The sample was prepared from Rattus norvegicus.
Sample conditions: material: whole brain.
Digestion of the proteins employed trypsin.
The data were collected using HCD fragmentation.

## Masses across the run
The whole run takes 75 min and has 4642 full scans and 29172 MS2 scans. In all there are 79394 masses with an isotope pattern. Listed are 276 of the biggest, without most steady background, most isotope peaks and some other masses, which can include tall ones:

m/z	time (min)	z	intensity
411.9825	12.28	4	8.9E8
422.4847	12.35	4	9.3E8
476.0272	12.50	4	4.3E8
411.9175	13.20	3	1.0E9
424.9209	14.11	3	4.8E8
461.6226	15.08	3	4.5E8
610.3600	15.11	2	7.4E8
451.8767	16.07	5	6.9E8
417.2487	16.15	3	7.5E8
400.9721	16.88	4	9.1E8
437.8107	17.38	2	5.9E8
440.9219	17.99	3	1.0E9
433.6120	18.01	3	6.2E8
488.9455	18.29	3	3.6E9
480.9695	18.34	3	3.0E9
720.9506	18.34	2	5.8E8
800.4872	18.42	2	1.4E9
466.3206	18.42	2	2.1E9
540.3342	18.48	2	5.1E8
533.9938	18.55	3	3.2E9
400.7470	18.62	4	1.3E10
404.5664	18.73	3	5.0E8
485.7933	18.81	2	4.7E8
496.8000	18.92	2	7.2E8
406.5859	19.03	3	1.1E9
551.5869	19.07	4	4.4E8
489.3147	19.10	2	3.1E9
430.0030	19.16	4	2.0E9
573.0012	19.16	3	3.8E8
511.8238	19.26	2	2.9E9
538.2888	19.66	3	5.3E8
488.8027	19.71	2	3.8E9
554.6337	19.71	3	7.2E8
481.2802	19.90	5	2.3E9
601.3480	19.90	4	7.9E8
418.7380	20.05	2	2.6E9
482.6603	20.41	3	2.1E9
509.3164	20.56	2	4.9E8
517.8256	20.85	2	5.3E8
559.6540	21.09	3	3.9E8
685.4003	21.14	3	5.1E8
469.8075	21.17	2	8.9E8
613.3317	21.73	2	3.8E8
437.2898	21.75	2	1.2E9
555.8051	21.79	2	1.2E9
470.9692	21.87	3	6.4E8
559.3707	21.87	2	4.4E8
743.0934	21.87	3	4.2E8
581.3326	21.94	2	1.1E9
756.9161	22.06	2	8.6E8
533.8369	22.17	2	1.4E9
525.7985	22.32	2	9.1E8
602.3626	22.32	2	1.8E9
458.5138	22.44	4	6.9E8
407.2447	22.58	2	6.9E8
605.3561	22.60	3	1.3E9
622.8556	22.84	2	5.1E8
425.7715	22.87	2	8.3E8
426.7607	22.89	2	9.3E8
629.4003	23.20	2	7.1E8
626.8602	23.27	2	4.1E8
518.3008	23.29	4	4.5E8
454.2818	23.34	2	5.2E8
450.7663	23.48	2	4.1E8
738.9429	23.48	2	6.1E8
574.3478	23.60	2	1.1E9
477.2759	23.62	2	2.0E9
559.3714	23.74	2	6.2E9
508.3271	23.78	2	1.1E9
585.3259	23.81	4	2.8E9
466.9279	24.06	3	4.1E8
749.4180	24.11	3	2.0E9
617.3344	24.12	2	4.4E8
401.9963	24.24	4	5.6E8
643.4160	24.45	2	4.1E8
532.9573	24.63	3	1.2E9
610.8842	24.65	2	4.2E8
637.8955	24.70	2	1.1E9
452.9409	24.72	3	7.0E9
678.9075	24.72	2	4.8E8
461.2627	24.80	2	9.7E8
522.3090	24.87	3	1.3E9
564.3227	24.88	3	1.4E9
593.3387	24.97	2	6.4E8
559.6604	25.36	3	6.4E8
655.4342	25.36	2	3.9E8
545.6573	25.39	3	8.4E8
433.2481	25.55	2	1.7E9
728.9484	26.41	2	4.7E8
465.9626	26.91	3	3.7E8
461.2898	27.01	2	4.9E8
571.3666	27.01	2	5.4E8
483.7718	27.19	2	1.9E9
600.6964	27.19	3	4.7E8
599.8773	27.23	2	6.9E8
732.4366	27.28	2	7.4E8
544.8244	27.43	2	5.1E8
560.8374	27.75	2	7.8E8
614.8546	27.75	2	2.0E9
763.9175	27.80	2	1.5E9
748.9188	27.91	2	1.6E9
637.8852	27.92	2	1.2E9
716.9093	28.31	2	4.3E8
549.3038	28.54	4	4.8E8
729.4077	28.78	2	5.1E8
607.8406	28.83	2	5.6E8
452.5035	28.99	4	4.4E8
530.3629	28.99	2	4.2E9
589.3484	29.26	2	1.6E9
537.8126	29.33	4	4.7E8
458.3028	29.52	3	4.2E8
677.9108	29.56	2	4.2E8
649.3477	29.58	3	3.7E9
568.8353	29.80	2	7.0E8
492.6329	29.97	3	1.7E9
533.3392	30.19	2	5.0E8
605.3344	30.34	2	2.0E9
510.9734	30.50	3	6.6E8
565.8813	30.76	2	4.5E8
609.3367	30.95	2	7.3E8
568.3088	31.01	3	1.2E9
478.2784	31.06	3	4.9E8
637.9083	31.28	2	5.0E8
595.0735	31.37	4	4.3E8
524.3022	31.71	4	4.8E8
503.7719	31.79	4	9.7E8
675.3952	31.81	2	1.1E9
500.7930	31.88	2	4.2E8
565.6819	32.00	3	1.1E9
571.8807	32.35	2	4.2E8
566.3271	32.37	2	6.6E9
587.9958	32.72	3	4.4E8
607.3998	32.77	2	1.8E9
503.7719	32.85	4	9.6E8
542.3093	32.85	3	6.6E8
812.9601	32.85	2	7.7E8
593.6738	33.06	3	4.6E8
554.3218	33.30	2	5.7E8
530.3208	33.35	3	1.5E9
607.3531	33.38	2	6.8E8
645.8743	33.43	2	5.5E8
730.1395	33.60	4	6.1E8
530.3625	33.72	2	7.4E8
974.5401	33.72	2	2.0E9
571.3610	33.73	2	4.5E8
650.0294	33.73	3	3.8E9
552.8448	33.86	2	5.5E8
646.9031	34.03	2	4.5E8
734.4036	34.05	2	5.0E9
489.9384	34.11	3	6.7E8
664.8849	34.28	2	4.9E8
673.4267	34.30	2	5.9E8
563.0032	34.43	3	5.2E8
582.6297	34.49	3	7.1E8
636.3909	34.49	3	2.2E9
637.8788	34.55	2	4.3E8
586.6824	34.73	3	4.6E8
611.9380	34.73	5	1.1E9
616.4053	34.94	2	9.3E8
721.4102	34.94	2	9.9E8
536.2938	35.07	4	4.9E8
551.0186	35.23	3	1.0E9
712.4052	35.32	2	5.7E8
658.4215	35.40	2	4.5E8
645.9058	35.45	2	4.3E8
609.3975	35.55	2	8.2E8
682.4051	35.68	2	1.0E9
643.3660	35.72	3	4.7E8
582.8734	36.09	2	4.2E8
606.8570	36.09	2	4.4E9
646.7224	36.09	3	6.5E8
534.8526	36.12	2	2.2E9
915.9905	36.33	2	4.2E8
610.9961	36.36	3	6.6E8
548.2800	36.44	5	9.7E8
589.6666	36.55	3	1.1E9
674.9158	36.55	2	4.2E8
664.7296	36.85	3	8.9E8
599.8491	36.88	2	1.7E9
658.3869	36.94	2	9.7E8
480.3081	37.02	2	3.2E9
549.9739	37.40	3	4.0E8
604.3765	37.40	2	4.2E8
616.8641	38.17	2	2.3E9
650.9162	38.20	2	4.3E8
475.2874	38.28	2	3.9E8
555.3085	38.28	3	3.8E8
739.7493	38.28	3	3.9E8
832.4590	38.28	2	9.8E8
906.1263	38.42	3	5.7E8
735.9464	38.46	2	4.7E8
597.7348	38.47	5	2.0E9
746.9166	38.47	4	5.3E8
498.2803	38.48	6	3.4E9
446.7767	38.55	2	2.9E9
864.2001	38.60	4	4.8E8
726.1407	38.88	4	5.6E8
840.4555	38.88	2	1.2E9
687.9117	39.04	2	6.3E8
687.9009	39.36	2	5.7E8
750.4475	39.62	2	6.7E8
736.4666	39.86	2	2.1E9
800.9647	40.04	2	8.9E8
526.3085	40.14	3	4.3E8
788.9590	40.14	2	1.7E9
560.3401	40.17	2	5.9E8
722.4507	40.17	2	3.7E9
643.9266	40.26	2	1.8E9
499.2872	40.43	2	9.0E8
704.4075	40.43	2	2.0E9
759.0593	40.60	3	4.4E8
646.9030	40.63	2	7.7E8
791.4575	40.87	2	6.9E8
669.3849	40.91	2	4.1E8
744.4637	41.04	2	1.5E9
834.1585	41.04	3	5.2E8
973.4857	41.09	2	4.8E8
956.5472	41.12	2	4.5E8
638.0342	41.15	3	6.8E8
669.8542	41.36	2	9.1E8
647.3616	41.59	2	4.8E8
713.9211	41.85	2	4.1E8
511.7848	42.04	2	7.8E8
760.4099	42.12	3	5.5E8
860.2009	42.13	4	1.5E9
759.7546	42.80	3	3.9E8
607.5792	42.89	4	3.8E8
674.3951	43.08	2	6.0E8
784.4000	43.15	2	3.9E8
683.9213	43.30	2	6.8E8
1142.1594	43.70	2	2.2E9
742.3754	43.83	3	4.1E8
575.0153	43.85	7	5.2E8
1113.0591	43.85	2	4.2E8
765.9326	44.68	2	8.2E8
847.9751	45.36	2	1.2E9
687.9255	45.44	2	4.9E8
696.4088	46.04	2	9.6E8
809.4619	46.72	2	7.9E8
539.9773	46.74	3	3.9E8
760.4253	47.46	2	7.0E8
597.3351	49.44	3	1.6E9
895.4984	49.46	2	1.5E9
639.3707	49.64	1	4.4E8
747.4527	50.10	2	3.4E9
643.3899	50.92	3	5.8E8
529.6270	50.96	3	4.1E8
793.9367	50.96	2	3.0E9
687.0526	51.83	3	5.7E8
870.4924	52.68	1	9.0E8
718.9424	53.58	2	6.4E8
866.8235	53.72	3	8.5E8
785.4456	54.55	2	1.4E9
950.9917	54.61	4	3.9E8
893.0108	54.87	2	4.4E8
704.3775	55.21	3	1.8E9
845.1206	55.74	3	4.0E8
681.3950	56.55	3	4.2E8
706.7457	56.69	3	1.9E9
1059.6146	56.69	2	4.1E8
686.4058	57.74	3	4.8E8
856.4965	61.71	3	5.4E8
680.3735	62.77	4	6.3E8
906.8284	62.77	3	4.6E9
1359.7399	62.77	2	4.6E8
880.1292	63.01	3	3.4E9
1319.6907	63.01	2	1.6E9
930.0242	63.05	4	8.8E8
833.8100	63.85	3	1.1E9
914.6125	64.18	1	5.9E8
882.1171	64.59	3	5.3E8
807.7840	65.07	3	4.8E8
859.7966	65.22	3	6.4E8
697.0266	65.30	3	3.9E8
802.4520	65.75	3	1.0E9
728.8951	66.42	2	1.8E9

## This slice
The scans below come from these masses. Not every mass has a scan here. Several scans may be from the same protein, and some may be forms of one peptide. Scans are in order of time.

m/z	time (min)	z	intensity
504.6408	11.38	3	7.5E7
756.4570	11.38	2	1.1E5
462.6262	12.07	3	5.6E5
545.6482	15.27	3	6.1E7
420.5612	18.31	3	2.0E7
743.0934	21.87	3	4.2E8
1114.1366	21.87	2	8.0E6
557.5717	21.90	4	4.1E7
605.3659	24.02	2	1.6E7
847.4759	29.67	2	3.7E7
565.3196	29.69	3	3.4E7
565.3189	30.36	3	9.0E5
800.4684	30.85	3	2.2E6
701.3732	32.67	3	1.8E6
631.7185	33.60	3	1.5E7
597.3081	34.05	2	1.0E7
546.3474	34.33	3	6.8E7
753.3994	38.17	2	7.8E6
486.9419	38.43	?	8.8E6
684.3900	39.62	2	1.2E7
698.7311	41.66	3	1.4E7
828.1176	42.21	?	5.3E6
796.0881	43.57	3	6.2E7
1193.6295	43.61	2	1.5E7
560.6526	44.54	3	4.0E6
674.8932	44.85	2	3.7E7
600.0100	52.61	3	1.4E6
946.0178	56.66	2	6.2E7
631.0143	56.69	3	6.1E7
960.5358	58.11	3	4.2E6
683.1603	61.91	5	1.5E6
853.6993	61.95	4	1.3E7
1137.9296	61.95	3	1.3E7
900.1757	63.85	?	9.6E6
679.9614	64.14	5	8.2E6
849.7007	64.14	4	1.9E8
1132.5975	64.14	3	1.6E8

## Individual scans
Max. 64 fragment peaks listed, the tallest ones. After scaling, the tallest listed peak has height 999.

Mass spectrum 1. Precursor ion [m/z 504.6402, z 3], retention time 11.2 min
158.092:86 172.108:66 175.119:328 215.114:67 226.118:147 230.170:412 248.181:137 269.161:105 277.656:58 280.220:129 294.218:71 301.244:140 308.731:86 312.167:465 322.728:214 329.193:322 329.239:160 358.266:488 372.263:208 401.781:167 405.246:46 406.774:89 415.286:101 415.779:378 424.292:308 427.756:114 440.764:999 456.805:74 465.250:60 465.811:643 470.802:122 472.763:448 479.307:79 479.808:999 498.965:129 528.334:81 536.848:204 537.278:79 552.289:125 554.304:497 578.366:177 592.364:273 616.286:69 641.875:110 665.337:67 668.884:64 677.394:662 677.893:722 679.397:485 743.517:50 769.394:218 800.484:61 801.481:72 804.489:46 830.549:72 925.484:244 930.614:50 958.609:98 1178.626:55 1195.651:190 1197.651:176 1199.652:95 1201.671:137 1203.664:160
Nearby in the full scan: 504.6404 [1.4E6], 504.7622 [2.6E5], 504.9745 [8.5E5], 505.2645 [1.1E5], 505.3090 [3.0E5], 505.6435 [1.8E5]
Matched peaks: y1 +R 175.12 | y3 +PG 329.19 | y5 +PQ 554.30 | y5 2+ 277.66 | y7 +SQ 769.39 | y9 +GV 925.48 | b1 2+ +(tmt)-K(tmt) 294.22 | b2 2+ +G 322.73 | b3 +V 743.52 | b3 2+ 372.26 | b4 +S 830.55 | b4 2+ 415.78 | b5 +Q 958.61 | b5 2+ 479.81 | b6 2+ +P 528.33 | b7 2+ +Q 592.36 | y1-NH3 158.09 | y2-NH3 215.11 | y3-NH3 312.17 | y5-NH3 537.28 | y6-NH3 665.34 | b4-H2O 2+ 406.77 | b5-H2O 2+ 470.80 | a5 930.61 | precursor-NH3 3+ 498.97 | cleaved tag 230.17
Match: (tmt)-K(tmt)GVSQPQPGR (confidence 99%)
Protein: Transgelin-2 (Tagln2, Q5XFX0)

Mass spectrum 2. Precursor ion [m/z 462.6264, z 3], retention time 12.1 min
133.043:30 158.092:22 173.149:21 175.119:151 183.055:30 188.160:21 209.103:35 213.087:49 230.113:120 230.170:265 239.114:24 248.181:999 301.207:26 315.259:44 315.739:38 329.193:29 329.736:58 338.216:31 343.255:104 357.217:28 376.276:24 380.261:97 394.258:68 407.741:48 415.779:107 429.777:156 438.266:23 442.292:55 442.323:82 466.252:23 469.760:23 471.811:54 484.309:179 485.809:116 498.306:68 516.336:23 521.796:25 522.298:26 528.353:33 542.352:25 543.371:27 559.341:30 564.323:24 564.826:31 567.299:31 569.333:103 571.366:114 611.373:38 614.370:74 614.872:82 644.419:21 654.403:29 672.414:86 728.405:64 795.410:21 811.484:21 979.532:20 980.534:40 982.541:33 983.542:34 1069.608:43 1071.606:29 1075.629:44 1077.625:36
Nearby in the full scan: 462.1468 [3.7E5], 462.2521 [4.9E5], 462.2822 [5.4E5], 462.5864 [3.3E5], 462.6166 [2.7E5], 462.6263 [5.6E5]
Matched peaks: y1 +R 175.12 | y6 728.41 | b1 +(tmt)-A 301.21 | b2 2+ +K(tmt) 329.74 | b4 2+ +PQ 442.29 | b5 2+ +S 485.81 | b6 2+ +I 542.35 | y1-NH3 158.09 | cleaved tag 230.17
Match: (tmt)-AK(tmt)PQSIQR (confidence 80%)
Protein: RCG37966, isoform CRA_b (rCG_37966, A6K636), if the peptide is right

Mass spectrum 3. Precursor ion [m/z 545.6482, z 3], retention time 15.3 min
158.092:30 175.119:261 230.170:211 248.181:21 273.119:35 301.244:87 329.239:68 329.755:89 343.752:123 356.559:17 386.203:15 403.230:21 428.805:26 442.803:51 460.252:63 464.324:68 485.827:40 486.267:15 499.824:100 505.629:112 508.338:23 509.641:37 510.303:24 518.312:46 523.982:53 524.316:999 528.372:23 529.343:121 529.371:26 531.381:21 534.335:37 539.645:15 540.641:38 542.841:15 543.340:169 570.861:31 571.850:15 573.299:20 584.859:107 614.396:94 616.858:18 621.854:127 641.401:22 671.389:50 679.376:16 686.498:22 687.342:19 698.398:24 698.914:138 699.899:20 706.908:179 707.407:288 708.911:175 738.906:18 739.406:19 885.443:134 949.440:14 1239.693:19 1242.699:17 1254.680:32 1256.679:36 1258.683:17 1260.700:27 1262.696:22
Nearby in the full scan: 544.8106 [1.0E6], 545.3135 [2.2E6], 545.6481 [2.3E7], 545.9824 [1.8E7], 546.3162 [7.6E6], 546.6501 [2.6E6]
Matched peaks: y1 +R 175.12 | y3 +ID 403.23 | y8 949.44 | b1 +(tmt)-V 329.24 | b2 +K(tmt) 686.50 | b2 2+ 343.75 | b4 2+ +PT 442.80 | b5 2+ +N 499.82 | b6 2+ +S 543.34 | b7 2+ +M(ox) 616.86 | y1-NH3 158.09 | y2-NH3 273.12 | y3-NH3 386.20 | y4-CH4SO 486.27 | y5-CH4SO 573.30 | y6-CH4SO 687.34 | y8-CH4SO 885.44 | y9-CH4SO 1242.70 | b6-H2O 2+ 534.34 | a1 301.24 | precursor-CH4SO 3+ 524.32 | precursor-H2O 3+ 539.65 | cleaved tag 230.17
Match: (tmt)-VK(tmt)PTNSM(ox)IDR (confidence 99%)
Protein: Neural cell adhesion molecule L1 (L1cam, Q05695)

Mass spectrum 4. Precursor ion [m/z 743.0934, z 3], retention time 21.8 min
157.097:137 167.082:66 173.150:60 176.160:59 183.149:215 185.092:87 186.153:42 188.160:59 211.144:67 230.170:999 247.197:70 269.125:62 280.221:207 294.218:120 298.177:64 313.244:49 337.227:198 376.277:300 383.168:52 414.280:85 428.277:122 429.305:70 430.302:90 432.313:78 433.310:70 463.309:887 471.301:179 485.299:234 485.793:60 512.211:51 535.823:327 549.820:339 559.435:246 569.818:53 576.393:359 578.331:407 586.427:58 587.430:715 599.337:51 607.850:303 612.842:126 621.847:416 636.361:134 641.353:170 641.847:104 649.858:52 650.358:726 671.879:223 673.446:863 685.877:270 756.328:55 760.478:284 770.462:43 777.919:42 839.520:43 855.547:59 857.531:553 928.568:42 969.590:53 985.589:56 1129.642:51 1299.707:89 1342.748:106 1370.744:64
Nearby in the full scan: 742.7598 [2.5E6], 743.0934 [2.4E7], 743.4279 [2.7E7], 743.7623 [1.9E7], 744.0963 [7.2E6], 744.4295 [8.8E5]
Matched peaks: y1 +K(tmt) 376.28 | y2 +S 463.31 | y3 +L 576.39 | y4 +P 673.45 | y4 2+ 337.23 | y5 +S 760.48 | y6 +P 857.53 | y7 +A 928.57 | y8 +G 985.59 | y10 +GS 1129.64 | b1 +(tmt)-K(tmt) 587.43 | b1 2+ 294.22 | b4 +PGN 855.55 | b4 2+ 428.28 | b5 +N 969.59 | b5 2+ 485.30 | b6 2+ +E 549.82 | b7 2+ +G 578.33 | b8 2+ +S 621.85 | b9 +G 1299.71 | b9 2+ 650.36 | b10 +A 1370.74 | b10 2+ 685.88 | b12 2+ +PS 777.92 | y6-H2O 839.52 | b7-NH3 2+ 569.82 | b8-H2O 2+ 612.84 | b9-H2O 2+ 641.35 | b9-NH3 2+ 641.85 | a1 559.44 | a10 1342.75 | PS-CO internal 157.10 | PS-H2O internal 167.08 | PL-CO internal 183.15 | PS internal 185.09 | PL internal 211.14 | PGN internal 269.13 | SPL internal 298.18 | PGNN internal 383.17 | PGNNE internal 512.21 | cleaved tag 230.17
Match: (tmt)-K(tmt)PGNNEGSGAPSPLSK(tmt) (confidence 99%)
Protein: Clathrin coat assembly protein AP180 (Snap91, Q05140)

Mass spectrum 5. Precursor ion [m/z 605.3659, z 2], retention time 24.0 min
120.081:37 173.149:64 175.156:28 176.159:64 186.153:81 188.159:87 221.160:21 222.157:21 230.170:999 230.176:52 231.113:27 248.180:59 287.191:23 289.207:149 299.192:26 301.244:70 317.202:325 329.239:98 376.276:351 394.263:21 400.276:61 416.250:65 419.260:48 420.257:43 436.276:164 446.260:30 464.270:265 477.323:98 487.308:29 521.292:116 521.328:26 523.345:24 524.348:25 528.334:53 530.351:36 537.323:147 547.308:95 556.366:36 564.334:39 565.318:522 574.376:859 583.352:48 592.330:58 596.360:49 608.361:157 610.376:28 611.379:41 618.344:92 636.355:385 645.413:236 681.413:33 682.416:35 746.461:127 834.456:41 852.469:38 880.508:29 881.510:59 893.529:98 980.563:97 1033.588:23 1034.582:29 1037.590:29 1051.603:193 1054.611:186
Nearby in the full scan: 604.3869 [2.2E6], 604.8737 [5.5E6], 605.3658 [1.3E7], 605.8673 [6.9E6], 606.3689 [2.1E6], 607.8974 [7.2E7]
Matched peaks: y1 +K(tmt) 376.28 | y2 +T 477.32 | y3 +P 574.38 | y4 +A 645.41 | y5 +T 746.46 | y6 +F 893.53 | b1 +(tmt)-S 317.20 | b2 +F 464.27 | b3 +T 565.32 | b4 +A 636.36 | b6 +PT 834.46 | y3-H2O 556.37 | b2-H2O 446.26 | b3-H2O 547.31 | b4-H2O 618.34 | a1 289.21 | a2 436.28 | a3 537.32 | a4 608.36 | precursor-H2O 2+ 596.36 | F immonium 120.08 | cleaved tag 230.17
Match: (tmt)-SFTAPTK(tmt) (confidence 99%)
Protein: Serine/threonine-protein kinase MRCK alpha (Cdc42bpa, O54874)

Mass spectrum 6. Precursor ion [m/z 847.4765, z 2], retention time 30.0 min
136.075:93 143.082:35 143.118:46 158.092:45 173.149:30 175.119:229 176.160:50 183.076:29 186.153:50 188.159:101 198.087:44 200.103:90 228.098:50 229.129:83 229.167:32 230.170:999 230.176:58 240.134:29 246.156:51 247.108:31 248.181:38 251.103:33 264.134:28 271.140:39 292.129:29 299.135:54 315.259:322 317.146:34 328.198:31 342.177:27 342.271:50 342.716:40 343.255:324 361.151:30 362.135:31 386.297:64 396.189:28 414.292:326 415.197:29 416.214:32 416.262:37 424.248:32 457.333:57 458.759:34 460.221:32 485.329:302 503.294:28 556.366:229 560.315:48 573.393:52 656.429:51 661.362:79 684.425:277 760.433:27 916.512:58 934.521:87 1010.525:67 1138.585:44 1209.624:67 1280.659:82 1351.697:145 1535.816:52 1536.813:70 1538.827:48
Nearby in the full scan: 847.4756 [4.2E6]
Matched peaks: y1 +R 175.12 | y2 +A 246.16 | y4 +AV 416.26 | y5 +S 503.29 | y6 +G 560.32 | y7 +T 661.36 | y8 +V 760.43 | y10 +YS 1010.53 | y11 +Q 1138.59 | y12 +A 1209.62 | y13 +A 1280.66 | y14 +A 1351.70 | b1 +(tmt)-I 343.26 | b2 +A 414.29 | b3 +A 485.33 | b4 +A 556.37 | b5 +Q 684.43 | b7 +YS 934.52 | y1-NH3 158.09 | y2-NH3 229.13 | y3-NH3 328.20 | b7-H2O 916.51 | a1 315.26 | a2 386.30 | a3 457.33 | a5 656.43 | AA internal 143.08 | AQ internal 200.10 | YS internal 251.10 | QY-CO internal 264.13 | AAQ internal 271.14 | QY internal 292.13 | TGSA internal 317.15 | AAAQ internal 342.18 | Y immonium 136.08 | cleaved tag 230.17
Match: (tmt)-IAAAQYSVTGSAVAR (confidence 99%)
Protein: Clathrin coat assembly protein AP180 (Snap91, Q05140)

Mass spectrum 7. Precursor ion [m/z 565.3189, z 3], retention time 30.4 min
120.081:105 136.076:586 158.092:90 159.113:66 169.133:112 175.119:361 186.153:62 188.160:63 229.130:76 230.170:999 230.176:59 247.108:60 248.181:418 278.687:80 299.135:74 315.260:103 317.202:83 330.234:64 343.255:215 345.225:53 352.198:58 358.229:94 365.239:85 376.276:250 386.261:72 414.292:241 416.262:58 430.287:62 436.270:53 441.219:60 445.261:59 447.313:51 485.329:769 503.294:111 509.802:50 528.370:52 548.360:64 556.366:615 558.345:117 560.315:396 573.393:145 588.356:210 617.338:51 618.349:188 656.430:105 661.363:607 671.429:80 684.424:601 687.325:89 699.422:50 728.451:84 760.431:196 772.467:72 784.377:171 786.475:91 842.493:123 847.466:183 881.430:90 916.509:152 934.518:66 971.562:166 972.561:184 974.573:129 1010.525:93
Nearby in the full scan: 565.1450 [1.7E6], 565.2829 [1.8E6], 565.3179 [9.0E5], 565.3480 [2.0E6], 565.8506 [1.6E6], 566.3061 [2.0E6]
Same neutral mass as scan 6, in a different charge state and at about the same time. Shared peaks include scan 6's b7, y1, y4, y5, y6, y7, y8 and y10.
Matched peaks: y1 +R 175.12 | y3 +VA 345.23 | y4 +A 416.26 | y5 +S 503.29 | y6 +G 560.32 | y7 +T 661.36 | y8 +V 760.43 | y9 +S 847.47 | y10 +Y 1010.53 | b1 +(tmt)-I 343.26 | b2 +A 414.29 | b3 +A 485.33 | b4 +A 556.37 | b5 +Q 684.42 | b7 +YS 934.52 | y1-NH3 158.09 | y2-NH3 229.13 | b7-H2O 916.51 | a1 315.26 | a4 528.37 | a5 656.43 | Y immonium 136.08 | cleaved tag 230.17
Match: (tmt)-IAAAQYSVTGSAVAR (confidence 99%)
Protein: Clathrin coat assembly protein AP180 (Snap91, Q05140)

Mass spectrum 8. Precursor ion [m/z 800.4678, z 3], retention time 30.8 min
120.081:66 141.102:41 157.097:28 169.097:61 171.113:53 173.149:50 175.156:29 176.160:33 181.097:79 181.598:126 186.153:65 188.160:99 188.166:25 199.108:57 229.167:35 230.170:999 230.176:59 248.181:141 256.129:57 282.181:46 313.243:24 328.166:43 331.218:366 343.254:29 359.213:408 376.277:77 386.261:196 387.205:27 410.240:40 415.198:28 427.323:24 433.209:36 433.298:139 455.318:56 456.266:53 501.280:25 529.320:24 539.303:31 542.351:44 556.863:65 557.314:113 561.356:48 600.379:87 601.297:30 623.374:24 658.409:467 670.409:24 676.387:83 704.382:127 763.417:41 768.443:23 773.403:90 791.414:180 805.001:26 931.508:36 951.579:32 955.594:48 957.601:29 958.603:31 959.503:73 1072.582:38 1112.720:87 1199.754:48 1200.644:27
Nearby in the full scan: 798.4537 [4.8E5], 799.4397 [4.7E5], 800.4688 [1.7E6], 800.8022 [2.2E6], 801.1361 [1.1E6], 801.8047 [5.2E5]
Matched peaks: y1 +K(tmt) 376.28 | y2 +G 433.30 | y3 +Q 561.36 | y4 +P 658.41 | y6 +PK(tmt) 1112.72 | y6 2+ 556.86 | y7 +S 1199.75 | y7 2+ 600.38 | y11 2+ 805.00 | b1 +(tmt)-E 359.21 | b2 +P 456.27 | b3 +T 557.31 | b4 +F 704.38 | b5 +S 791.41 | b7 +PA 959.50 | b8 +L 1072.58 | b9 +Q 1200.64 | b3-H2O 539.30 | b5-H2O 773.40 | a1 331.22 | a3 529.32 | a4 676.39 | a5 763.42 | a7 931.51 | PA-CO internal 141.10 | PA internal 169.10 | PT-CO internal 171.11 | PT-H2O internal 181.10 | PT internal 199.11 | SPA internal 256.13 | PAL internal 282.18 | PALQ internal 410.24 | PK(tmt)-CO internal 427.32 | PTFS internal 433.21 | PK(tmt) internal 455.32 | SPK(tmt) internal 542.35 | PTFSPA internal 601.30 | QSPK(tmt) internal 670.41 | F immonium 120.08 | cleaved tag 230.17
Match: (tmt)-EPTFSPALQSPK(tmt)PQGK(tmt) (confidence 99%)
Protein: EMAP like 1 (Eml1, A0A8I6AD94)

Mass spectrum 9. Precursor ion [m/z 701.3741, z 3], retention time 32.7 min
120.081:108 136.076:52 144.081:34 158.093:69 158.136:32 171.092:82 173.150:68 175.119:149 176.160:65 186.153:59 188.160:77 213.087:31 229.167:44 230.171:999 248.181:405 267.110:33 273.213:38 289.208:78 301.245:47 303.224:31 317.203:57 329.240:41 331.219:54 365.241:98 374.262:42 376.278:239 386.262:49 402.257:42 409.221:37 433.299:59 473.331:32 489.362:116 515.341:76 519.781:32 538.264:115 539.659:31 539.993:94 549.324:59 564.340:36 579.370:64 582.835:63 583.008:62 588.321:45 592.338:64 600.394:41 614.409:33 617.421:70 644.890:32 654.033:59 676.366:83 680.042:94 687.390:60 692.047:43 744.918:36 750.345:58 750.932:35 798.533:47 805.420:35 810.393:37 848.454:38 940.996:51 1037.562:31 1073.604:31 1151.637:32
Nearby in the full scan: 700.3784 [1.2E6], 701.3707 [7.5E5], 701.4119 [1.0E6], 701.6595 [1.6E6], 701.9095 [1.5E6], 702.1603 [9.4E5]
Matched peaks: y1 +R 175.12 | y3 +SF 409.22 | y4 +E 538.26 | y6 +PD 750.35 | y9 2+ +IK(tmt)M 676.37 | b1 +(tmt)-S 317.20 | y1-NH3 158.09 | b4-CH4SO 588.32 | b5-CH4SO 687.39 | a1 289.21 | precursor-CH4SO 3+ 680.04 | F immonium 120.08 | cleaved tag 230.17
Match: (tmt)-SM(ox)STVIK(tmt)MPDESFR (confidence 80%); else (tmt)-SMSTVIK(tmt)M(ox)PDESFR (confidence 5%)
The peaks do not settle the modification site.
Protein: Plasma membrane calcium-transporting ATPase 2 (Atp2b2, P11506)

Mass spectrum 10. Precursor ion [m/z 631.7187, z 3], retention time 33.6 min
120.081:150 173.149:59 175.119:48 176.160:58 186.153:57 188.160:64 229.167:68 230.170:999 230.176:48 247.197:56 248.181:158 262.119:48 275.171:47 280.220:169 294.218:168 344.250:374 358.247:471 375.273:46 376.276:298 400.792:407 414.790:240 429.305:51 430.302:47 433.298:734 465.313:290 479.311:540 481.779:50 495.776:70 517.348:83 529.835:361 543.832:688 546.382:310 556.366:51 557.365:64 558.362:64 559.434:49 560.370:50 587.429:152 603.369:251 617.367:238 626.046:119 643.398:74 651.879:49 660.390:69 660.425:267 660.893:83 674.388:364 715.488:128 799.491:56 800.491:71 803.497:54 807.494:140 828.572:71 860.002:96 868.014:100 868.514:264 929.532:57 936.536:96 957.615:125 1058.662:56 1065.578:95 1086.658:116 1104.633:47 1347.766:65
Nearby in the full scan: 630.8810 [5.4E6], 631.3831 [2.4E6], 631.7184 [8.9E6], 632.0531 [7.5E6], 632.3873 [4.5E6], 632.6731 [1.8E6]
Matched peaks: y1 +K(tmt) 376.28 | y2 +G 433.30 | y3 +L 546.38 | y4 +N 660.43 | y5 +F 807.49 | y6 +E 936.54 | y7 +E 1065.58 | b1 +(tmt)-K(tmt) 587.43 | b1 2+ 294.22 | b2 +Q 715.49 | b2 2+ 358.25 | b3 +I 828.57 | b3 2+ 414.79 | b4 +E 957.62 | b4 2+ 479.31 | b5 +E 1086.66 | b5 2+ 543.83 | b6 2+ +F 617.37 | b7 +N 1347.77 | b7 2+ 674.39 | y4-NH3 643.40 | a1 559.43 | a5 1058.66 | precursor-NH3 3+ 626.05 | FN internal 262.12 | F immonium 120.08 | cleaved tag 230.17
Match: (tmt)-K(tmt)QIEEFNLGK(tmt) (confidence 99%)
Protein: Small ribosomal subunit protein uS9m (Mrps9, A6INQ7)

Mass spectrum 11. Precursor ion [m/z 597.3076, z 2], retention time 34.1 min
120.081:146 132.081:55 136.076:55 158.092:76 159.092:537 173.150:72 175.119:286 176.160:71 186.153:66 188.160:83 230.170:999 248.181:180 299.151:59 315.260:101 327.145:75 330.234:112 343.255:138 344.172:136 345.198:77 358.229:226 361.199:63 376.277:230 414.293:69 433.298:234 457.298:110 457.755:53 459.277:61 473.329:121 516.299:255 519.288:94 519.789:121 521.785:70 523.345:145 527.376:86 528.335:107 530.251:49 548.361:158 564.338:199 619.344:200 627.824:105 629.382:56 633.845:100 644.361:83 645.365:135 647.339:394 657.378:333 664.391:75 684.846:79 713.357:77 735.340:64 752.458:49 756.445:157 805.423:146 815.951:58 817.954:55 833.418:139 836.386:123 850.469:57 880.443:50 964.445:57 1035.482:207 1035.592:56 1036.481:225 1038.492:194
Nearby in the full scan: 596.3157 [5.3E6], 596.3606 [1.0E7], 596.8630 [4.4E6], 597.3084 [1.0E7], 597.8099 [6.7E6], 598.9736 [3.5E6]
Matched peaks: y1 +R 175.12 | y2 +W 361.20 | y5 +GMW 735.34 | y6 +T 836.39 | b1 +(tmt)-Q 358.23 | b2 +T 459.28 | b3 +G 516.30 | b4 +M 647.34 | b5 +W 833.42 | y1-NH3 158.09 | y2-NH3 344.17 | y3-NH3 530.25 | a1 330.23 | a4 619.34 | a5 805.42 | W immonium 159.09 | cleaved tag 230.17
Match: (tmt)-QTGMWWR (confidence 99%)
Protein: Mitochondrial adenyl nucleotide antiporter SLC25A25 (Slc25a25, Q8K3P6)

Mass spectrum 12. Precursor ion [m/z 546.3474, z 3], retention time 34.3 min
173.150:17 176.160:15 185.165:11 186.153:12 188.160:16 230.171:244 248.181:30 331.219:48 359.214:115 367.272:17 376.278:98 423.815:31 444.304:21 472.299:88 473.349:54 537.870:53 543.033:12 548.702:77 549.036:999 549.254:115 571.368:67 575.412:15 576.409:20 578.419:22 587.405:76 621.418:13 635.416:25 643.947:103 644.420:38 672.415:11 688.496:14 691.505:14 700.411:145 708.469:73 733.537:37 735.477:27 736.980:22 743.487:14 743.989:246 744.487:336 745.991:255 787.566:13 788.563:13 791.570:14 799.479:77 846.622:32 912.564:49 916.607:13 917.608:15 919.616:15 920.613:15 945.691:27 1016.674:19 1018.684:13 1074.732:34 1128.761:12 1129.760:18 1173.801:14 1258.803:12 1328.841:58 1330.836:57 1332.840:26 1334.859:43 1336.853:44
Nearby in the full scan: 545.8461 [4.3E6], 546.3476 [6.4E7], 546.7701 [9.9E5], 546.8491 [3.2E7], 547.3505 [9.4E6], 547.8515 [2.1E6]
Matched peaks: y1 +K(tmt) 376.28 | y2 +K(tmt) 733.54 | y2 2+ 367.27 | y3 +I 846.62 | y3 2+ 423.82 | y4 +V 945.69 | y4 2+ 473.35 | y5 +E 1074.73 | y5 2+ 537.87 | y7-H2O 1332.84 | cleaved tag 230.17
Match: (tmt)-GFEEVIK(tmt)K(tmt) (confidence 90%)
Protein: Mitochondrial import receptor subunit TOM70 (Tomm70, Q75Q39)

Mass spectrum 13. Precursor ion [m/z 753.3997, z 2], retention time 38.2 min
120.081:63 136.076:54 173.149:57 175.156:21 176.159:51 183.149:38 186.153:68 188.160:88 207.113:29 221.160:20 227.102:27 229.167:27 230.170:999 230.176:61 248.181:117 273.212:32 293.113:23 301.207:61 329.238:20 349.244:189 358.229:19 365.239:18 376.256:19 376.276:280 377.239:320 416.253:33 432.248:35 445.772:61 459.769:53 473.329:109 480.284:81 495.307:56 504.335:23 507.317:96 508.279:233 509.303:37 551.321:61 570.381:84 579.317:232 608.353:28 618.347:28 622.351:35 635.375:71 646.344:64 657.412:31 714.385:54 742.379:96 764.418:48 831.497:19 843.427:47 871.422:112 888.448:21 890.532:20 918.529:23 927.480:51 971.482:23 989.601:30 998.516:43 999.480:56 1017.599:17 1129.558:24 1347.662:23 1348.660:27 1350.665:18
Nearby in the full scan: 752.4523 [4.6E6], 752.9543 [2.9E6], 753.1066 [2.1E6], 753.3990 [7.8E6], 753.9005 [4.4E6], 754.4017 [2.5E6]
Matched peaks: y1 +K(tmt) 376.28 | y2 +M 507.32 | y3 +Q 635.38 | y4 +E 764.42 | y5 +Y 927.48 | y6 +A 998.52 | y7 +M 1129.56 | b1 +(tmt)-F 377.24 | b2 +M 508.28 | b3 +A 579.32 | b4 +Y 742.38 | b5 +E 871.42 | b6 +Q 999.48 | y3-NH3 618.35 | a1 349.24 | a2 480.28 | a3 551.32 | a4 714.39 | a5 843.43 | a6 971.48 | YE internal 293.11 | F immonium 120.08 | Y immonium 136.08 | cleaved tag 230.17
Match: (tmt)-FMAYEQMK(tmt) (confidence 99%)
Protein: Mitochondrial adenyl nucleotide antiporter SLC25A25 (Slc25a25, Q8K3P6)

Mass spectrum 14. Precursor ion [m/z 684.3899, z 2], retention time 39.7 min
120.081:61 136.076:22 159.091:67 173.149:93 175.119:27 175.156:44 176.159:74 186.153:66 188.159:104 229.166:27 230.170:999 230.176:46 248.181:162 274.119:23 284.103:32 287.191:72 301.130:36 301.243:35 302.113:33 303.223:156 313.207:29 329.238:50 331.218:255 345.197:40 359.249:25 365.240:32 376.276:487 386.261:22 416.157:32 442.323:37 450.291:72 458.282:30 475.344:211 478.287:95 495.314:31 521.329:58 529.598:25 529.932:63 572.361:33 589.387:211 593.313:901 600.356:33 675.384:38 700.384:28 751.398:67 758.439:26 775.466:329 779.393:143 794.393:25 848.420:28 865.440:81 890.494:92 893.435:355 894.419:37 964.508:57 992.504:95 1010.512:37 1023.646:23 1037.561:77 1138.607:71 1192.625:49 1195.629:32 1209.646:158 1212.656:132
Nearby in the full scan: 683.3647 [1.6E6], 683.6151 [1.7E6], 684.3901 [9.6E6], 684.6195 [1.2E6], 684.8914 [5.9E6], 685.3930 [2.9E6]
Matched peaks: y1 +K(tmt) 376.28 | y2 +V 475.34 | y3 +N 589.39 | y4 +W 775.47 | y5 +D 890.49 | y6 +F 1037.56 | b1 +(tmt)-T 331.22 | b2 +F 478.29 | b3 +D 593.31 | b4 +W 779.39 | b5 +N 893.44 | b6 +V 992.50 | y1-NH3 359.25 | y3-NH3 572.36 | y4-NH3 758.44 | a1 303.22 | a2 450.29 | a4 751.40 | a5 865.44 | a6 964.51 | precursor-H2O 2+ 675.38 | DW-CO internal 274.12 | WN internal 301.13 | DW internal 302.11 | DWN internal 416.16 | F immonium 120.08 | W immonium 159.09 | cleaved tag 230.17
Match: (tmt)-TFDWNVK(tmt) (confidence 99%)
Protein: Signal peptidase complex subunit 3 (Spcs3, Q568Z4)

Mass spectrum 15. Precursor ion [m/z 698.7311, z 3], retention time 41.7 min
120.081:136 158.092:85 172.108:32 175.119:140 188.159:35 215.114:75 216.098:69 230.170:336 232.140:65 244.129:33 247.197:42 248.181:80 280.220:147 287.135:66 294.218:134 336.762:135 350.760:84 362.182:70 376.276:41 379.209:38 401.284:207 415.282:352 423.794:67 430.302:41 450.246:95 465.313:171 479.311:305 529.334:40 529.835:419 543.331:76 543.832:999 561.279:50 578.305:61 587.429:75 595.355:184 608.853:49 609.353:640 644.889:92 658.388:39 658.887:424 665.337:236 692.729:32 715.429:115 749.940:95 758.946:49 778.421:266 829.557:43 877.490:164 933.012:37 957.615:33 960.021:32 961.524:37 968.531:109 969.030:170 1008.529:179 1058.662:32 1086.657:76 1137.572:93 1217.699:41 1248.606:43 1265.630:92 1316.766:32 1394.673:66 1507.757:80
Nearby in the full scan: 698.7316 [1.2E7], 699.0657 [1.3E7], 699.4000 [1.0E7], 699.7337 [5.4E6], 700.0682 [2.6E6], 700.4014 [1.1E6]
Matched peaks: y1 +R 175.12 | y2 +G 232.14 | y3 +F 379.21 | y4 +A 450.25 | y5 +Q 578.31 | y6 +S 665.34 | y7 +L 778.42 | y8 +V 877.49 | y9 +M 1008.53 | y10 +E 1137.57 | y11 +Q 1265.63 | y12 +E 1394.67 | y13 +L 1507.76 | b1 +(tmt)-K(tmt) 587.43 | b1 2+ 294.22 | b2 2+ +L 350.76 | b3 +E 829.56 | b3 2+ 415.28 | b4 +Q 957.62 | b4 2+ 479.31 | b5 +E 1086.66 | b5 2+ 543.83 | b6 +M 1217.70 | b6 2+ 609.35 | b7 +V 1316.77 | b7 2+ 658.89 | b8 2+ +L 715.43 | b9 2+ +S 758.95 | y1-NH3 158.09 | y2-NH3 215.11 | y3-NH3 362.18 | y5-NH3 561.28 | y11-NH3 1248.61 | b9-H2O 2+ 749.94 | a5 1058.66 | precursor-H2O 3+ 692.73 | SQ internal 216.10 | SQA internal 287.14 | F immonium 120.08 | cleaved tag 230.17
Match: (tmt)-K(tmt)LEQEMVLSQAFGR (confidence 99%)
Protein: Diacylglycerol lipase-alpha (Dagla, Q5YLM1)

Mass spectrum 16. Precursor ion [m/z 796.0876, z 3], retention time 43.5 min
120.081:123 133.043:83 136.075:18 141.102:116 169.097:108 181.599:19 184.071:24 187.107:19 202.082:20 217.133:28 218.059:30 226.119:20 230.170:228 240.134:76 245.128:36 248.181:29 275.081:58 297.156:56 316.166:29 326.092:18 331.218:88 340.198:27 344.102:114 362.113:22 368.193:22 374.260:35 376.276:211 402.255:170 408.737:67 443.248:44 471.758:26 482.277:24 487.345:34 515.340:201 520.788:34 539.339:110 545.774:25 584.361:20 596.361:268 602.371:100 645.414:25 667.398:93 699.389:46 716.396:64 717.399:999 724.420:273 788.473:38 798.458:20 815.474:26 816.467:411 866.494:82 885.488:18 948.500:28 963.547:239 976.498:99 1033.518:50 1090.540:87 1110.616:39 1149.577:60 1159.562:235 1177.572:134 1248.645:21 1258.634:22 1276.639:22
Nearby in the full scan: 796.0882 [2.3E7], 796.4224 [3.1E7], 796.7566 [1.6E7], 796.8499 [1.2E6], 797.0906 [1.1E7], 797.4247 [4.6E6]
Matched peaks: y1 +K(tmt) 376.28 | y2 +Y 539.34 | y3 +G 596.36 | y4 +A 667.40 | y5 +G 724.42 | y7 +AA 866.49 | y8 +P 963.55 | y8 2+ 482.28 | y9 +F 1110.62 | b1 +(tmt)-T 331.22 | b2 +A 402.26 | b3 +L 515.34 | b4 +S 602.37 | b5 +D 717.40 | b6 +V 816.47 | b7 +C(cam) 976.50 | b8 +G 1033.52 | b9 +G 1090.54 | b10 +S 1177.57 | b11 +V 1276.64 | b4-H2O 584.36 | b5-H2O 699.39 | b6-H2O 798.46 | b10-H2O 1159.56 | b11-H2O 1258.63 | a2 374.26 | a3 487.35 | a6 788.47 | a7 948.50 | a10 1149.58 | a11 1248.65 | PA-CO internal 141.10 | PA internal 169.10 | GGS-H2O internal 184.07 | SV internal 187.11 | GGS internal 202.08 | FP-CO internal 217.13 | C(cam)G internal 218.06 | PAA internal 240.13 | FP internal 245.13 | C(cam)GG internal 275.08 | PAAG internal 297.16 | FPA internal 316.17 | C(cam)GGS internal 362.11 | PAAGA internal 368.19 | F immonium 120.08 | C(cam) immonium 133.04 | Y immonium 136.08 | cleaved tag 230.17
Match: (tmt)-TALSDVC(cam)GGSVFPAAGAGYK(tmt) (confidence 99%)
Protein: inositol-1,4-bisphosphate 1-phosphatase (Inpp1, A0ABK0LV86)

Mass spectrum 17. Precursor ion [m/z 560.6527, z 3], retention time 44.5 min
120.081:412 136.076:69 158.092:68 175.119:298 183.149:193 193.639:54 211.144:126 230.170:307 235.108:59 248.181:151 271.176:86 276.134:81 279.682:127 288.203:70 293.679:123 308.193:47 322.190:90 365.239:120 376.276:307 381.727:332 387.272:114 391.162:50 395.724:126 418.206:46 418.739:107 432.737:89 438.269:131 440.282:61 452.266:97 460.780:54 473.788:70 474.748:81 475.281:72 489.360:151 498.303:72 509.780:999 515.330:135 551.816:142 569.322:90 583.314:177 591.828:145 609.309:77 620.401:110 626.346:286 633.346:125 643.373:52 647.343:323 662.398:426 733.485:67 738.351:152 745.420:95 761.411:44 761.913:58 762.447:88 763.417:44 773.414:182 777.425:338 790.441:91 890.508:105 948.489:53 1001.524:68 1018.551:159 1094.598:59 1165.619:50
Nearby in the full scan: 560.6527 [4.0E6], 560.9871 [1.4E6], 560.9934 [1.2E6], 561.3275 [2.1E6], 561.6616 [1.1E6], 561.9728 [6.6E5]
Matched peaks: y1 +R 175.12 | y2 +L 288.20 | y3 +V 387.27 | y4 +Q 515.33 | y5 +F 662.40 | y6 +D 777.43 | y7 +L 890.51 | y9 +GF 1094.60 | b1 2+ +(tmt)-R 193.64 | b3 2+ +AE 293.68 | b4 +G 643.37 | b4 2+ 322.19 | b5 +F 790.44 | b5 2+ 395.72 | b6 2+ +L 452.27 | b7 +D 1018.55 | b7 2+ 509.78 | b8 +F 1165.62 | b8 2+ 583.31 | b9 2+ +Q 647.34 | y1-NH3 158.09 | y2-NH3 271.18 | y4-NH3 498.30 | b2-NH3 440.28 | b3-NH3 569.32 | b4-NH3 626.35 | b5-NH3 773.41 | b7-NH3 1001.52 | a5 762.45 | FQ internal 276.13 | DFQ internal 391.16 | F immonium 120.08 | cleaved tag 230.17
Match: (tmt)-RAEGFLDFQVLR (confidence 99%)
Protein: Melanoma-associated antigen E1 (Magee1, A1A5P9)

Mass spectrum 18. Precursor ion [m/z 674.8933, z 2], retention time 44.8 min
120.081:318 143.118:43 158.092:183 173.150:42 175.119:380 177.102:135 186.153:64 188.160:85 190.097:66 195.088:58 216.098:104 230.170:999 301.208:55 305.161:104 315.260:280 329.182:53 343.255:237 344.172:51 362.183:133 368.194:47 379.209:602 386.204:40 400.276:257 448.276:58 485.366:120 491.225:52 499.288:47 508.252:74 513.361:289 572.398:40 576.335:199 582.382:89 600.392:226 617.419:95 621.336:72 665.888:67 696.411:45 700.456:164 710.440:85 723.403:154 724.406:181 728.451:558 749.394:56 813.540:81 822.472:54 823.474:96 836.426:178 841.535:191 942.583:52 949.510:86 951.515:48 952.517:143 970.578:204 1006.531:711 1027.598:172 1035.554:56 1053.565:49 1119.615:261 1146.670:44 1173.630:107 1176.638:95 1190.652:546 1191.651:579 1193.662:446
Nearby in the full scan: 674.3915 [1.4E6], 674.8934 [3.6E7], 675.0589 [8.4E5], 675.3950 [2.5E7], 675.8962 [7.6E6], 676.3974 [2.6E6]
Matched peaks: y1 +R 175.12 | y3 +GF 379.21 | y4 +E 508.25 | y5 +L 621.34 | y6 +Q 749.39 | y7 +S 836.43 | y8 +L 949.51 | y9 +G 1006.53 | b1 +(tmt)-I 343.26 | b2 +G 400.28 | b3 +L 513.36 | b4 +S 600.39 | b5 +Q 728.45 | b6 +L 841.54 | b7 +E 970.58 | b8 +G 1027.60 | y1-NH3 158.09 | y2-NH3 305.16 | y3-NH3 362.18 | y4-NH3 491.23 | b4-H2O 582.38 | b5-H2O 710.44 | a1 315.26 | a3 485.37 | a4 572.40 | a5 700.46 | a6 813.54 | a7 942.58 | precursor-H2O 2+ 665.89 | SQ internal 216.10 | LSQ internal 329.18 | GLSQ internal 386.20 | F immonium 120.08 | cleaved tag 230.17
Match: (tmt)-IGLSQLEGFR (confidence 99%)
Protein: Diacylglycerol lipase-alpha (Dagla, Q5YLM1)

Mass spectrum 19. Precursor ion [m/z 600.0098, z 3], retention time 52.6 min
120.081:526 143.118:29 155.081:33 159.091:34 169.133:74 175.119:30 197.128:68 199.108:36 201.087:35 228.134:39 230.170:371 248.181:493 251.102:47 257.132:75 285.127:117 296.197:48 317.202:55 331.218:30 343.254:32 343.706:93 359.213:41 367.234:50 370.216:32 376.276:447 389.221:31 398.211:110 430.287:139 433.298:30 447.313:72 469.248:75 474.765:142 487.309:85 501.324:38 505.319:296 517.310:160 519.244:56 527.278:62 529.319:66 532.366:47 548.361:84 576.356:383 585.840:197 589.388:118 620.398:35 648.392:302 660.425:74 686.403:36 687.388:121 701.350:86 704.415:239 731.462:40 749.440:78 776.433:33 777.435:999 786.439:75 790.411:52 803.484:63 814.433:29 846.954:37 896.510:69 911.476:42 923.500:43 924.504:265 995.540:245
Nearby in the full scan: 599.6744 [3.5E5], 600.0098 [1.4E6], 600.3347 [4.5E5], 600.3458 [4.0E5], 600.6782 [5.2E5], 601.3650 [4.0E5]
Matched peaks: y1 +K(tmt) 376.28 | y2 +E 505.32 | y3 +A 576.36 | y4 +Q 704.42 | y5 +V 803.48 | b1 +(tmt)-S 317.20 | b2 +L 430.29 | b4 +FA 648.39 | b5 +E 777.44 | b6 +F 924.50 | b7 +A 995.54 | y2-H2O 487.31 | y4-H2O 686.40 | y4-NH3 687.39 | y4-H2O 2+ 343.71 | a4 620.40 | a5 749.44 | a6 896.51 | AE internal 201.09 | VQ internal 228.13 | F immonium 120.08 | cleaved tag 230.17
Match: (tmt)-SLFAEFAVQAEK(tmt) (confidence 99%)
Protein: FRY like transcription coactivator (Fryl, D3ZQY4)

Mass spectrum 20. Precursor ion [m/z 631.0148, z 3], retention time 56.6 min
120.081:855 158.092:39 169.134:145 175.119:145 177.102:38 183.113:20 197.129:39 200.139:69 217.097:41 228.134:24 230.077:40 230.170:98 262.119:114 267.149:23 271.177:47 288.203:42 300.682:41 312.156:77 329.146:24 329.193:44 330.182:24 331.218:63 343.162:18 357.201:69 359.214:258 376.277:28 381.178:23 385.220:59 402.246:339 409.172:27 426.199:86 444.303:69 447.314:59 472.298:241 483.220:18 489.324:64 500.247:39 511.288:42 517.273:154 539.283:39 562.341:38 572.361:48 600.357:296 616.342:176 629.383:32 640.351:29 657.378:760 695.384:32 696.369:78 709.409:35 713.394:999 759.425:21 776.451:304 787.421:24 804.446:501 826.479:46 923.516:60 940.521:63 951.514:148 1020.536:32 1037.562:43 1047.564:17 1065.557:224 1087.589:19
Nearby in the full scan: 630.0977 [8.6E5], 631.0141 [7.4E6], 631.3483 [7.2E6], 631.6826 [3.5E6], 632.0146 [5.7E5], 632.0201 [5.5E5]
Matched peaks: y1 +R 175.12 | y2 +L 288.20 | y3 +N 402.25 | y4 +D 517.27 | y5 +V 616.34 | y6 +P 713.39 | y6 2+ 357.20 | y7 +I 826.48 | y8 +N 940.52 | y9 +F 1087.59 | b1 +(tmt)-E 359.21 | b2 +I 472.30 | b3 +Q 600.36 | b4 +G 657.38 | b5 +F 804.45 | b6 +F 951.51 | b7 +N 1065.56 | y1-NH3 158.09 | y2-NH3 271.18 | y3-NH3 385.22 | y4-NH3 500.25 | y6-H2O 695.38 | y6-NH3 696.37 | b4-NH3 640.35 | b5-NH3 787.42 | a1 331.22 | a2 444.30 | a3 572.36 | a4 629.38 | a5 776.45 | a6 923.52 | a7 1037.56 | PV-CO internal 169.13 | PV internal 197.13 | NI-CO internal 200.14 | NI internal 228.13 | DN internal 230.08 | FN internal 262.12 | PVD internal 312.16 | VDN internal 329.15 | DNL internal 343.16 | PVDN internal 426.20 | PVDNL internal 539.28 | F immonium 120.08 | cleaved tag 230.17
Match: (tmt)-EIQGFFNIPVDNLR (confidence 99%)
Protein: Phosphoribosyl pyrophosphate synthase-associated protein 2 (Prpsap2, O08618)

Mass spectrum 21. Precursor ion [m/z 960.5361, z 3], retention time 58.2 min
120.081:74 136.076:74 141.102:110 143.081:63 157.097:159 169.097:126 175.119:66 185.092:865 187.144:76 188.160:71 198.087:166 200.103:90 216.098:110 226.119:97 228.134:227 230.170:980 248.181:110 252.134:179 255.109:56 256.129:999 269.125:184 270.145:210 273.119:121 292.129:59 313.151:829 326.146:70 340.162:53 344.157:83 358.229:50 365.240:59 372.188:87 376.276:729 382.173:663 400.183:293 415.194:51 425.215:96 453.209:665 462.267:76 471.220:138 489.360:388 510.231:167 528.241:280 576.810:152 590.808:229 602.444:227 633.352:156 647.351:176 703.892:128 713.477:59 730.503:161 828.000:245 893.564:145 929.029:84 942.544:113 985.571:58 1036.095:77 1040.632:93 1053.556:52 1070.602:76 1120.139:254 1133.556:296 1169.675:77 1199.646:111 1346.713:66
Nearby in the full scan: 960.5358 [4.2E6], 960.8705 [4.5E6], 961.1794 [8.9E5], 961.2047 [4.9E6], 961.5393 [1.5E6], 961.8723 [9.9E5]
Matched peaks: y1 +K(tmt) 376.28 | y2 +L 489.36 | y3 +L 602.44 | y4 +Q 730.50 | y5 +Y 893.56 | y6 +F 1040.63 | y7 +E 1169.68 | y9 2+ +K(tmt)Q 828.00 | y11 2+ +SD 929.03 | y12 2+ +I 985.57 | y13 2+ +T 1036.10 | y15 2+ +PA 1120.14 | b2 +(ac)-AA 185.09 | b3 +A 256.13 | b4 +G 313.15 | b5 +S 400.18 | b6 +A 471.22 | b7 +G 528.24 | y4-NH3 713.48 | b5-H2O 382.17 | b6-H2O 453.21 | b7-H2O 510.23 | a2 157.10 | a3 228.13 | a5 372.19 | PA-CO internal 141.10 | AA internal 143.08 | PA internal 169.10 | AGS-H2O internal 198.09 | AAG internal 200.10 | AGS internal 216.10 | PAT-H2O internal 252.13 | PAT internal 270.15 | GSAG internal 273.12 | YQ internal 292.13 | F immonium 120.08 | Y immonium 136.08 | cleaved tag 230.17
Match: (ac)-AAAGSAGLPATISDK(tmt)QEFYQLLK(tmt) (confidence 99%)
Protein: Ran-binding protein 6 (Ranbp6, D4A634)

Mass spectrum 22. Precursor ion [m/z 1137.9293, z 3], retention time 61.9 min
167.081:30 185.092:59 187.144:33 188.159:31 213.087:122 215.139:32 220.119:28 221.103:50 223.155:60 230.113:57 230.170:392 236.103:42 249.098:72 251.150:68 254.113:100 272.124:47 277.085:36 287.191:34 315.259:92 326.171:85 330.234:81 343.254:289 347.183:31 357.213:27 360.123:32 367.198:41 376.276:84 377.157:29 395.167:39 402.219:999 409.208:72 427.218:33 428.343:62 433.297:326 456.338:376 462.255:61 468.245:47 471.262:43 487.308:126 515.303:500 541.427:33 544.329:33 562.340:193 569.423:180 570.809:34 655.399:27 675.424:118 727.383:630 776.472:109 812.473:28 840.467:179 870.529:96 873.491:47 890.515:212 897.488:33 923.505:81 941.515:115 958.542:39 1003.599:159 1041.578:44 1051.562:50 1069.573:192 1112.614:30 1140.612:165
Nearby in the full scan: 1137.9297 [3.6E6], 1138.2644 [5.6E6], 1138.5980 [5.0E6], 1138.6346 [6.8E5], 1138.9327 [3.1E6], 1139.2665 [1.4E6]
Matched peaks: y1 +K(tmt) 376.28 | y2 +G 433.30 | y3 +E 562.34 | y4 +L 675.42 | y5 +T 776.47 | y6 +N 890.52 | y7 +L 1003.60 | b1 +(tmt)-G 287.19 | b2 +D 402.22 | b3 +I 515.30 | b5 +PD 727.38 | b6 +L 840.47 | b7 +T 941.52 | b8 +Q 1069.57 | b9 +A 1140.61 | y3-H2O 544.33 | y6-NH3 873.49 | b7-H2O 923.51 | b8-H2O 1051.56 | a3 487.31 | a6 812.47 | a8 1041.58 | a9 1112.61 | PS-H2O internal 167.08 | PS internal 185.09 | LT-CO internal 187.14 | PD internal 213.09 | LT internal 215.14 | HL-CO internal 223.16 | TQ internal 230.11 | HL internal 251.15 | PSS-H2O internal 254.11 | PSS internal 272.12 | M(ox)E internal 277.09 | DIP internal 326.17 | EQH-H2O internal 377.16 | EQH internal 395.17 | PDLT internal 427.22 | cleaved tag 230.17
Match: (tmt)-GDIPDLTQAPSSLM(ox)ETLEQHLNTLEGK(tmt) (confidence 99%)
Protein: Clathrin coat assembly protein AP180 (Snap91, Q05140)

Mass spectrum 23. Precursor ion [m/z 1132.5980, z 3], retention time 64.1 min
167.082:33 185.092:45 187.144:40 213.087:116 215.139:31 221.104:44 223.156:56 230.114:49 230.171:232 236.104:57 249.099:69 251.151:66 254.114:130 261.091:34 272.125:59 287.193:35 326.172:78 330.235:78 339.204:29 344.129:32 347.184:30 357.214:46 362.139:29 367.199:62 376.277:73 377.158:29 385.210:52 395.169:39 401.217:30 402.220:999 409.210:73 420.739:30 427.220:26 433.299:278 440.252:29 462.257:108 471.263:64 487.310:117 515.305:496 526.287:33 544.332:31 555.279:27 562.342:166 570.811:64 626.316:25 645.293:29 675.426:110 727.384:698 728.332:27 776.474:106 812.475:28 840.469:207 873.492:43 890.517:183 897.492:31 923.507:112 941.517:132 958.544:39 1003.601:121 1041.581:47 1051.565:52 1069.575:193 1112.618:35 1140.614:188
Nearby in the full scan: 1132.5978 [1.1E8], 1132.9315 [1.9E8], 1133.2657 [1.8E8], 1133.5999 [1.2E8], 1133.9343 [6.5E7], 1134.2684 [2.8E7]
Against scan 22, the neutral mass is about 15.99 Da lighter. Shared peaks include that scan's b9, y1, y2, y3, y4, y5, y6 and y7.
Matched peaks: y1 +K(tmt) 376.28 | y2 +G 433.30 | y3 +E 562.34 | y4 +L 675.43 | y5 +T 776.47 | y6 +N 890.52 | y7 +L 1003.60 | b1 +(tmt)-G 287.19 | b2 +D 402.22 | b3 +I 515.31 | b5 +PD 727.38 | b6 +L 840.47 | b7 +T 941.52 | b8 +Q 1069.58 | b9 +A 1140.61 | y3-H2O 544.33 | y6-NH3 873.49 | b7-H2O 923.51 | b8-H2O 1051.57 | a3 487.31 | a6 812.48 | a8 1041.58 | a9 1112.62 | PS-H2O internal 167.08 | PS internal 185.09 | LT-CO internal 187.14 | PD internal 213.09 | LT internal 215.14 | HL-CO internal 223.16 | TQ internal 230.11 | HL internal 251.15 | PSS-H2O internal 254.11 | ME internal 261.09 | PSS internal 272.13 | DIP internal 326.17 | MET-H2O internal 344.13 | MET internal 362.14 | EQH-H2O internal 377.16 | PSSL internal 385.21 | EQH internal 395.17 | PDLT internal 427.22 | PDLTQ internal 555.28 | PDLTQA internal 626.32 | PSSLME internal 645.29 | cleaved tag 230.17
Match: (tmt)-GDIPDLTQAPSSLMETLEQHLNTLEGK(tmt) (confidence 99%)
Protein: Clathrin coat assembly protein AP180 (Snap91, Q05140)

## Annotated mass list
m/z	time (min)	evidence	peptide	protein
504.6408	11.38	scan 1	(tmt)-K(tmt)GVSQPQPGR	Tagln2
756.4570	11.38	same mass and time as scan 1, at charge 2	(tmt)-K(tmt)GVSQPQPGR	Tagln2
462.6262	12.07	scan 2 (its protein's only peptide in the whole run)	(tmt)-AK(tmt)PQSIQR (uncertain)	RCG37966, isoform CRA_b (A6K636), if the peptide is right (rests on one peptide)
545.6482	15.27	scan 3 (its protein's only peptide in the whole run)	(tmt)-VK(tmt)PTNSM(ox)IDR	L1cam (rests on one peptide)
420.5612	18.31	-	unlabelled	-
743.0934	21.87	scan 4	(tmt)-K(tmt)PGNNEGSGAPSPLSK(tmt)	Snap91
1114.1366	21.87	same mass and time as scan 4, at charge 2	(tmt)-K(tmt)PGNNEGSGAPSPLSK(tmt)	Snap91
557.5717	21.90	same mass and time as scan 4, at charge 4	(tmt)-K(tmt)PGNNEGSGAPSPLSK(tmt)	Snap91
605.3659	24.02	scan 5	(tmt)-SFTAPTK(tmt)	Cdc42bpa
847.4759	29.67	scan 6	(tmt)-IAAAQYSVTGSAVAR	Snap91
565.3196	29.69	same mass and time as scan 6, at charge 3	(tmt)-IAAAQYSVTGSAVAR	Snap91
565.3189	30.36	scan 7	(tmt)-IAAAQYSVTGSAVAR	Snap91
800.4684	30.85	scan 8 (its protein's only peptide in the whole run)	(tmt)-EPTFSPALQSPK(tmt)PQGK(tmt)	Eml1 (rests on one peptide)
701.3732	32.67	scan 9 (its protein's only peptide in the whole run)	(tmt)-SM(ox)STVIK(tmt)MPDESFR (site uncertain)	Atp2b2 (rests on one peptide)
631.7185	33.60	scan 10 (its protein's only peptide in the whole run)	(tmt)-K(tmt)QIEEFNLGK(tmt)	Mrps9 (rests on one peptide)
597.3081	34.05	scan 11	(tmt)-QTGMWWR	Slc25a25
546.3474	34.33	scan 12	(tmt)-GFEEVIK(tmt)K(tmt)	Tomm70
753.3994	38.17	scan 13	(tmt)-FMAYEQMK(tmt)	Slc25a25
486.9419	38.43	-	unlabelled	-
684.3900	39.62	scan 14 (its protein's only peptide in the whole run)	(tmt)-TFDWNVK(tmt)	Spcs3 (rests on one peptide)
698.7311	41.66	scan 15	(tmt)-K(tmt)LEQEMVLSQAFGR	Dagla
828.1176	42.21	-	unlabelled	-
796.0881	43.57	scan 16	(tmt)-TALSDVC(cam)GGSVFPAAGAGYK(tmt)	Inpp1
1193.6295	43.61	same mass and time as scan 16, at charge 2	(tmt)-TALSDVC(cam)GGSVFPAAGAGYK(tmt)	Inpp1
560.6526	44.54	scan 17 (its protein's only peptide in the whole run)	(tmt)-RAEGFLDFQVLR	Magee1 (rests on one peptide)
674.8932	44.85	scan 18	(tmt)-IGLSQLEGFR	Dagla
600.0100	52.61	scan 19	(tmt)-SLFAEFAVQAEK(tmt)	Fryl
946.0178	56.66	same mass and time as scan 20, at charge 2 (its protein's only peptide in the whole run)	(tmt)-EIQGFFNIPVDNLR	Prpsap2 (rests on one peptide)
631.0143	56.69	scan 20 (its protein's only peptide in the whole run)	(tmt)-EIQGFFNIPVDNLR	Prpsap2 (rests on one peptide)
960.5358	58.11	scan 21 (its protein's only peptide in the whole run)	(ac)-AAAGSAGLPATISDK(tmt)QEFYQLLK(tmt)	Ranbp6 (rests on one peptide)
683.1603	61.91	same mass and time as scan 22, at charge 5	(tmt)-GDIPDLTQAPSSLM(ox)ETLEQHLNTLEGK(tmt)	Snap91
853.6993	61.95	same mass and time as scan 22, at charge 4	(tmt)-GDIPDLTQAPSSLM(ox)ETLEQHLNTLEGK(tmt)	Snap91
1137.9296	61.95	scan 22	(tmt)-GDIPDLTQAPSSLM(ox)ETLEQHLNTLEGK(tmt)	Snap91
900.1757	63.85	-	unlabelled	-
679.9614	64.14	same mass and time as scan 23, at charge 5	(tmt)-GDIPDLTQAPSSLMETLEQHLNTLEGK(tmt)	Snap91
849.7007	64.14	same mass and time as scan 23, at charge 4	(tmt)-GDIPDLTQAPSSLMETLEQHLNTLEGK(tmt)	Snap91
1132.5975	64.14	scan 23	(tmt)-GDIPDLTQAPSSLMETLEQHLNTLEGK(tmt)	Snap91

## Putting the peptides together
- Scans 4, 6, 7, 22 and 23: 3 peptides of Clathrin coat assembly protein AP180 (Snap91, Q05140). These scans cover residues 10-24 and 262-304 of its 915 residues.
- Scans 11 and 13: 2 peptides of Mitochondrial adenyl nucleotide antiporter SLC25A25 (Slc25a25, Q8K3P6). These scans cover residues 182-188 and 261-268 of its 469 residues.
- Scans 15 and 18: 2 peptides of Diacylglycerol lipase-alpha (Dagla, Q5YLM1). These scans cover residues 442-455 and 529-538 of its 1044 residues.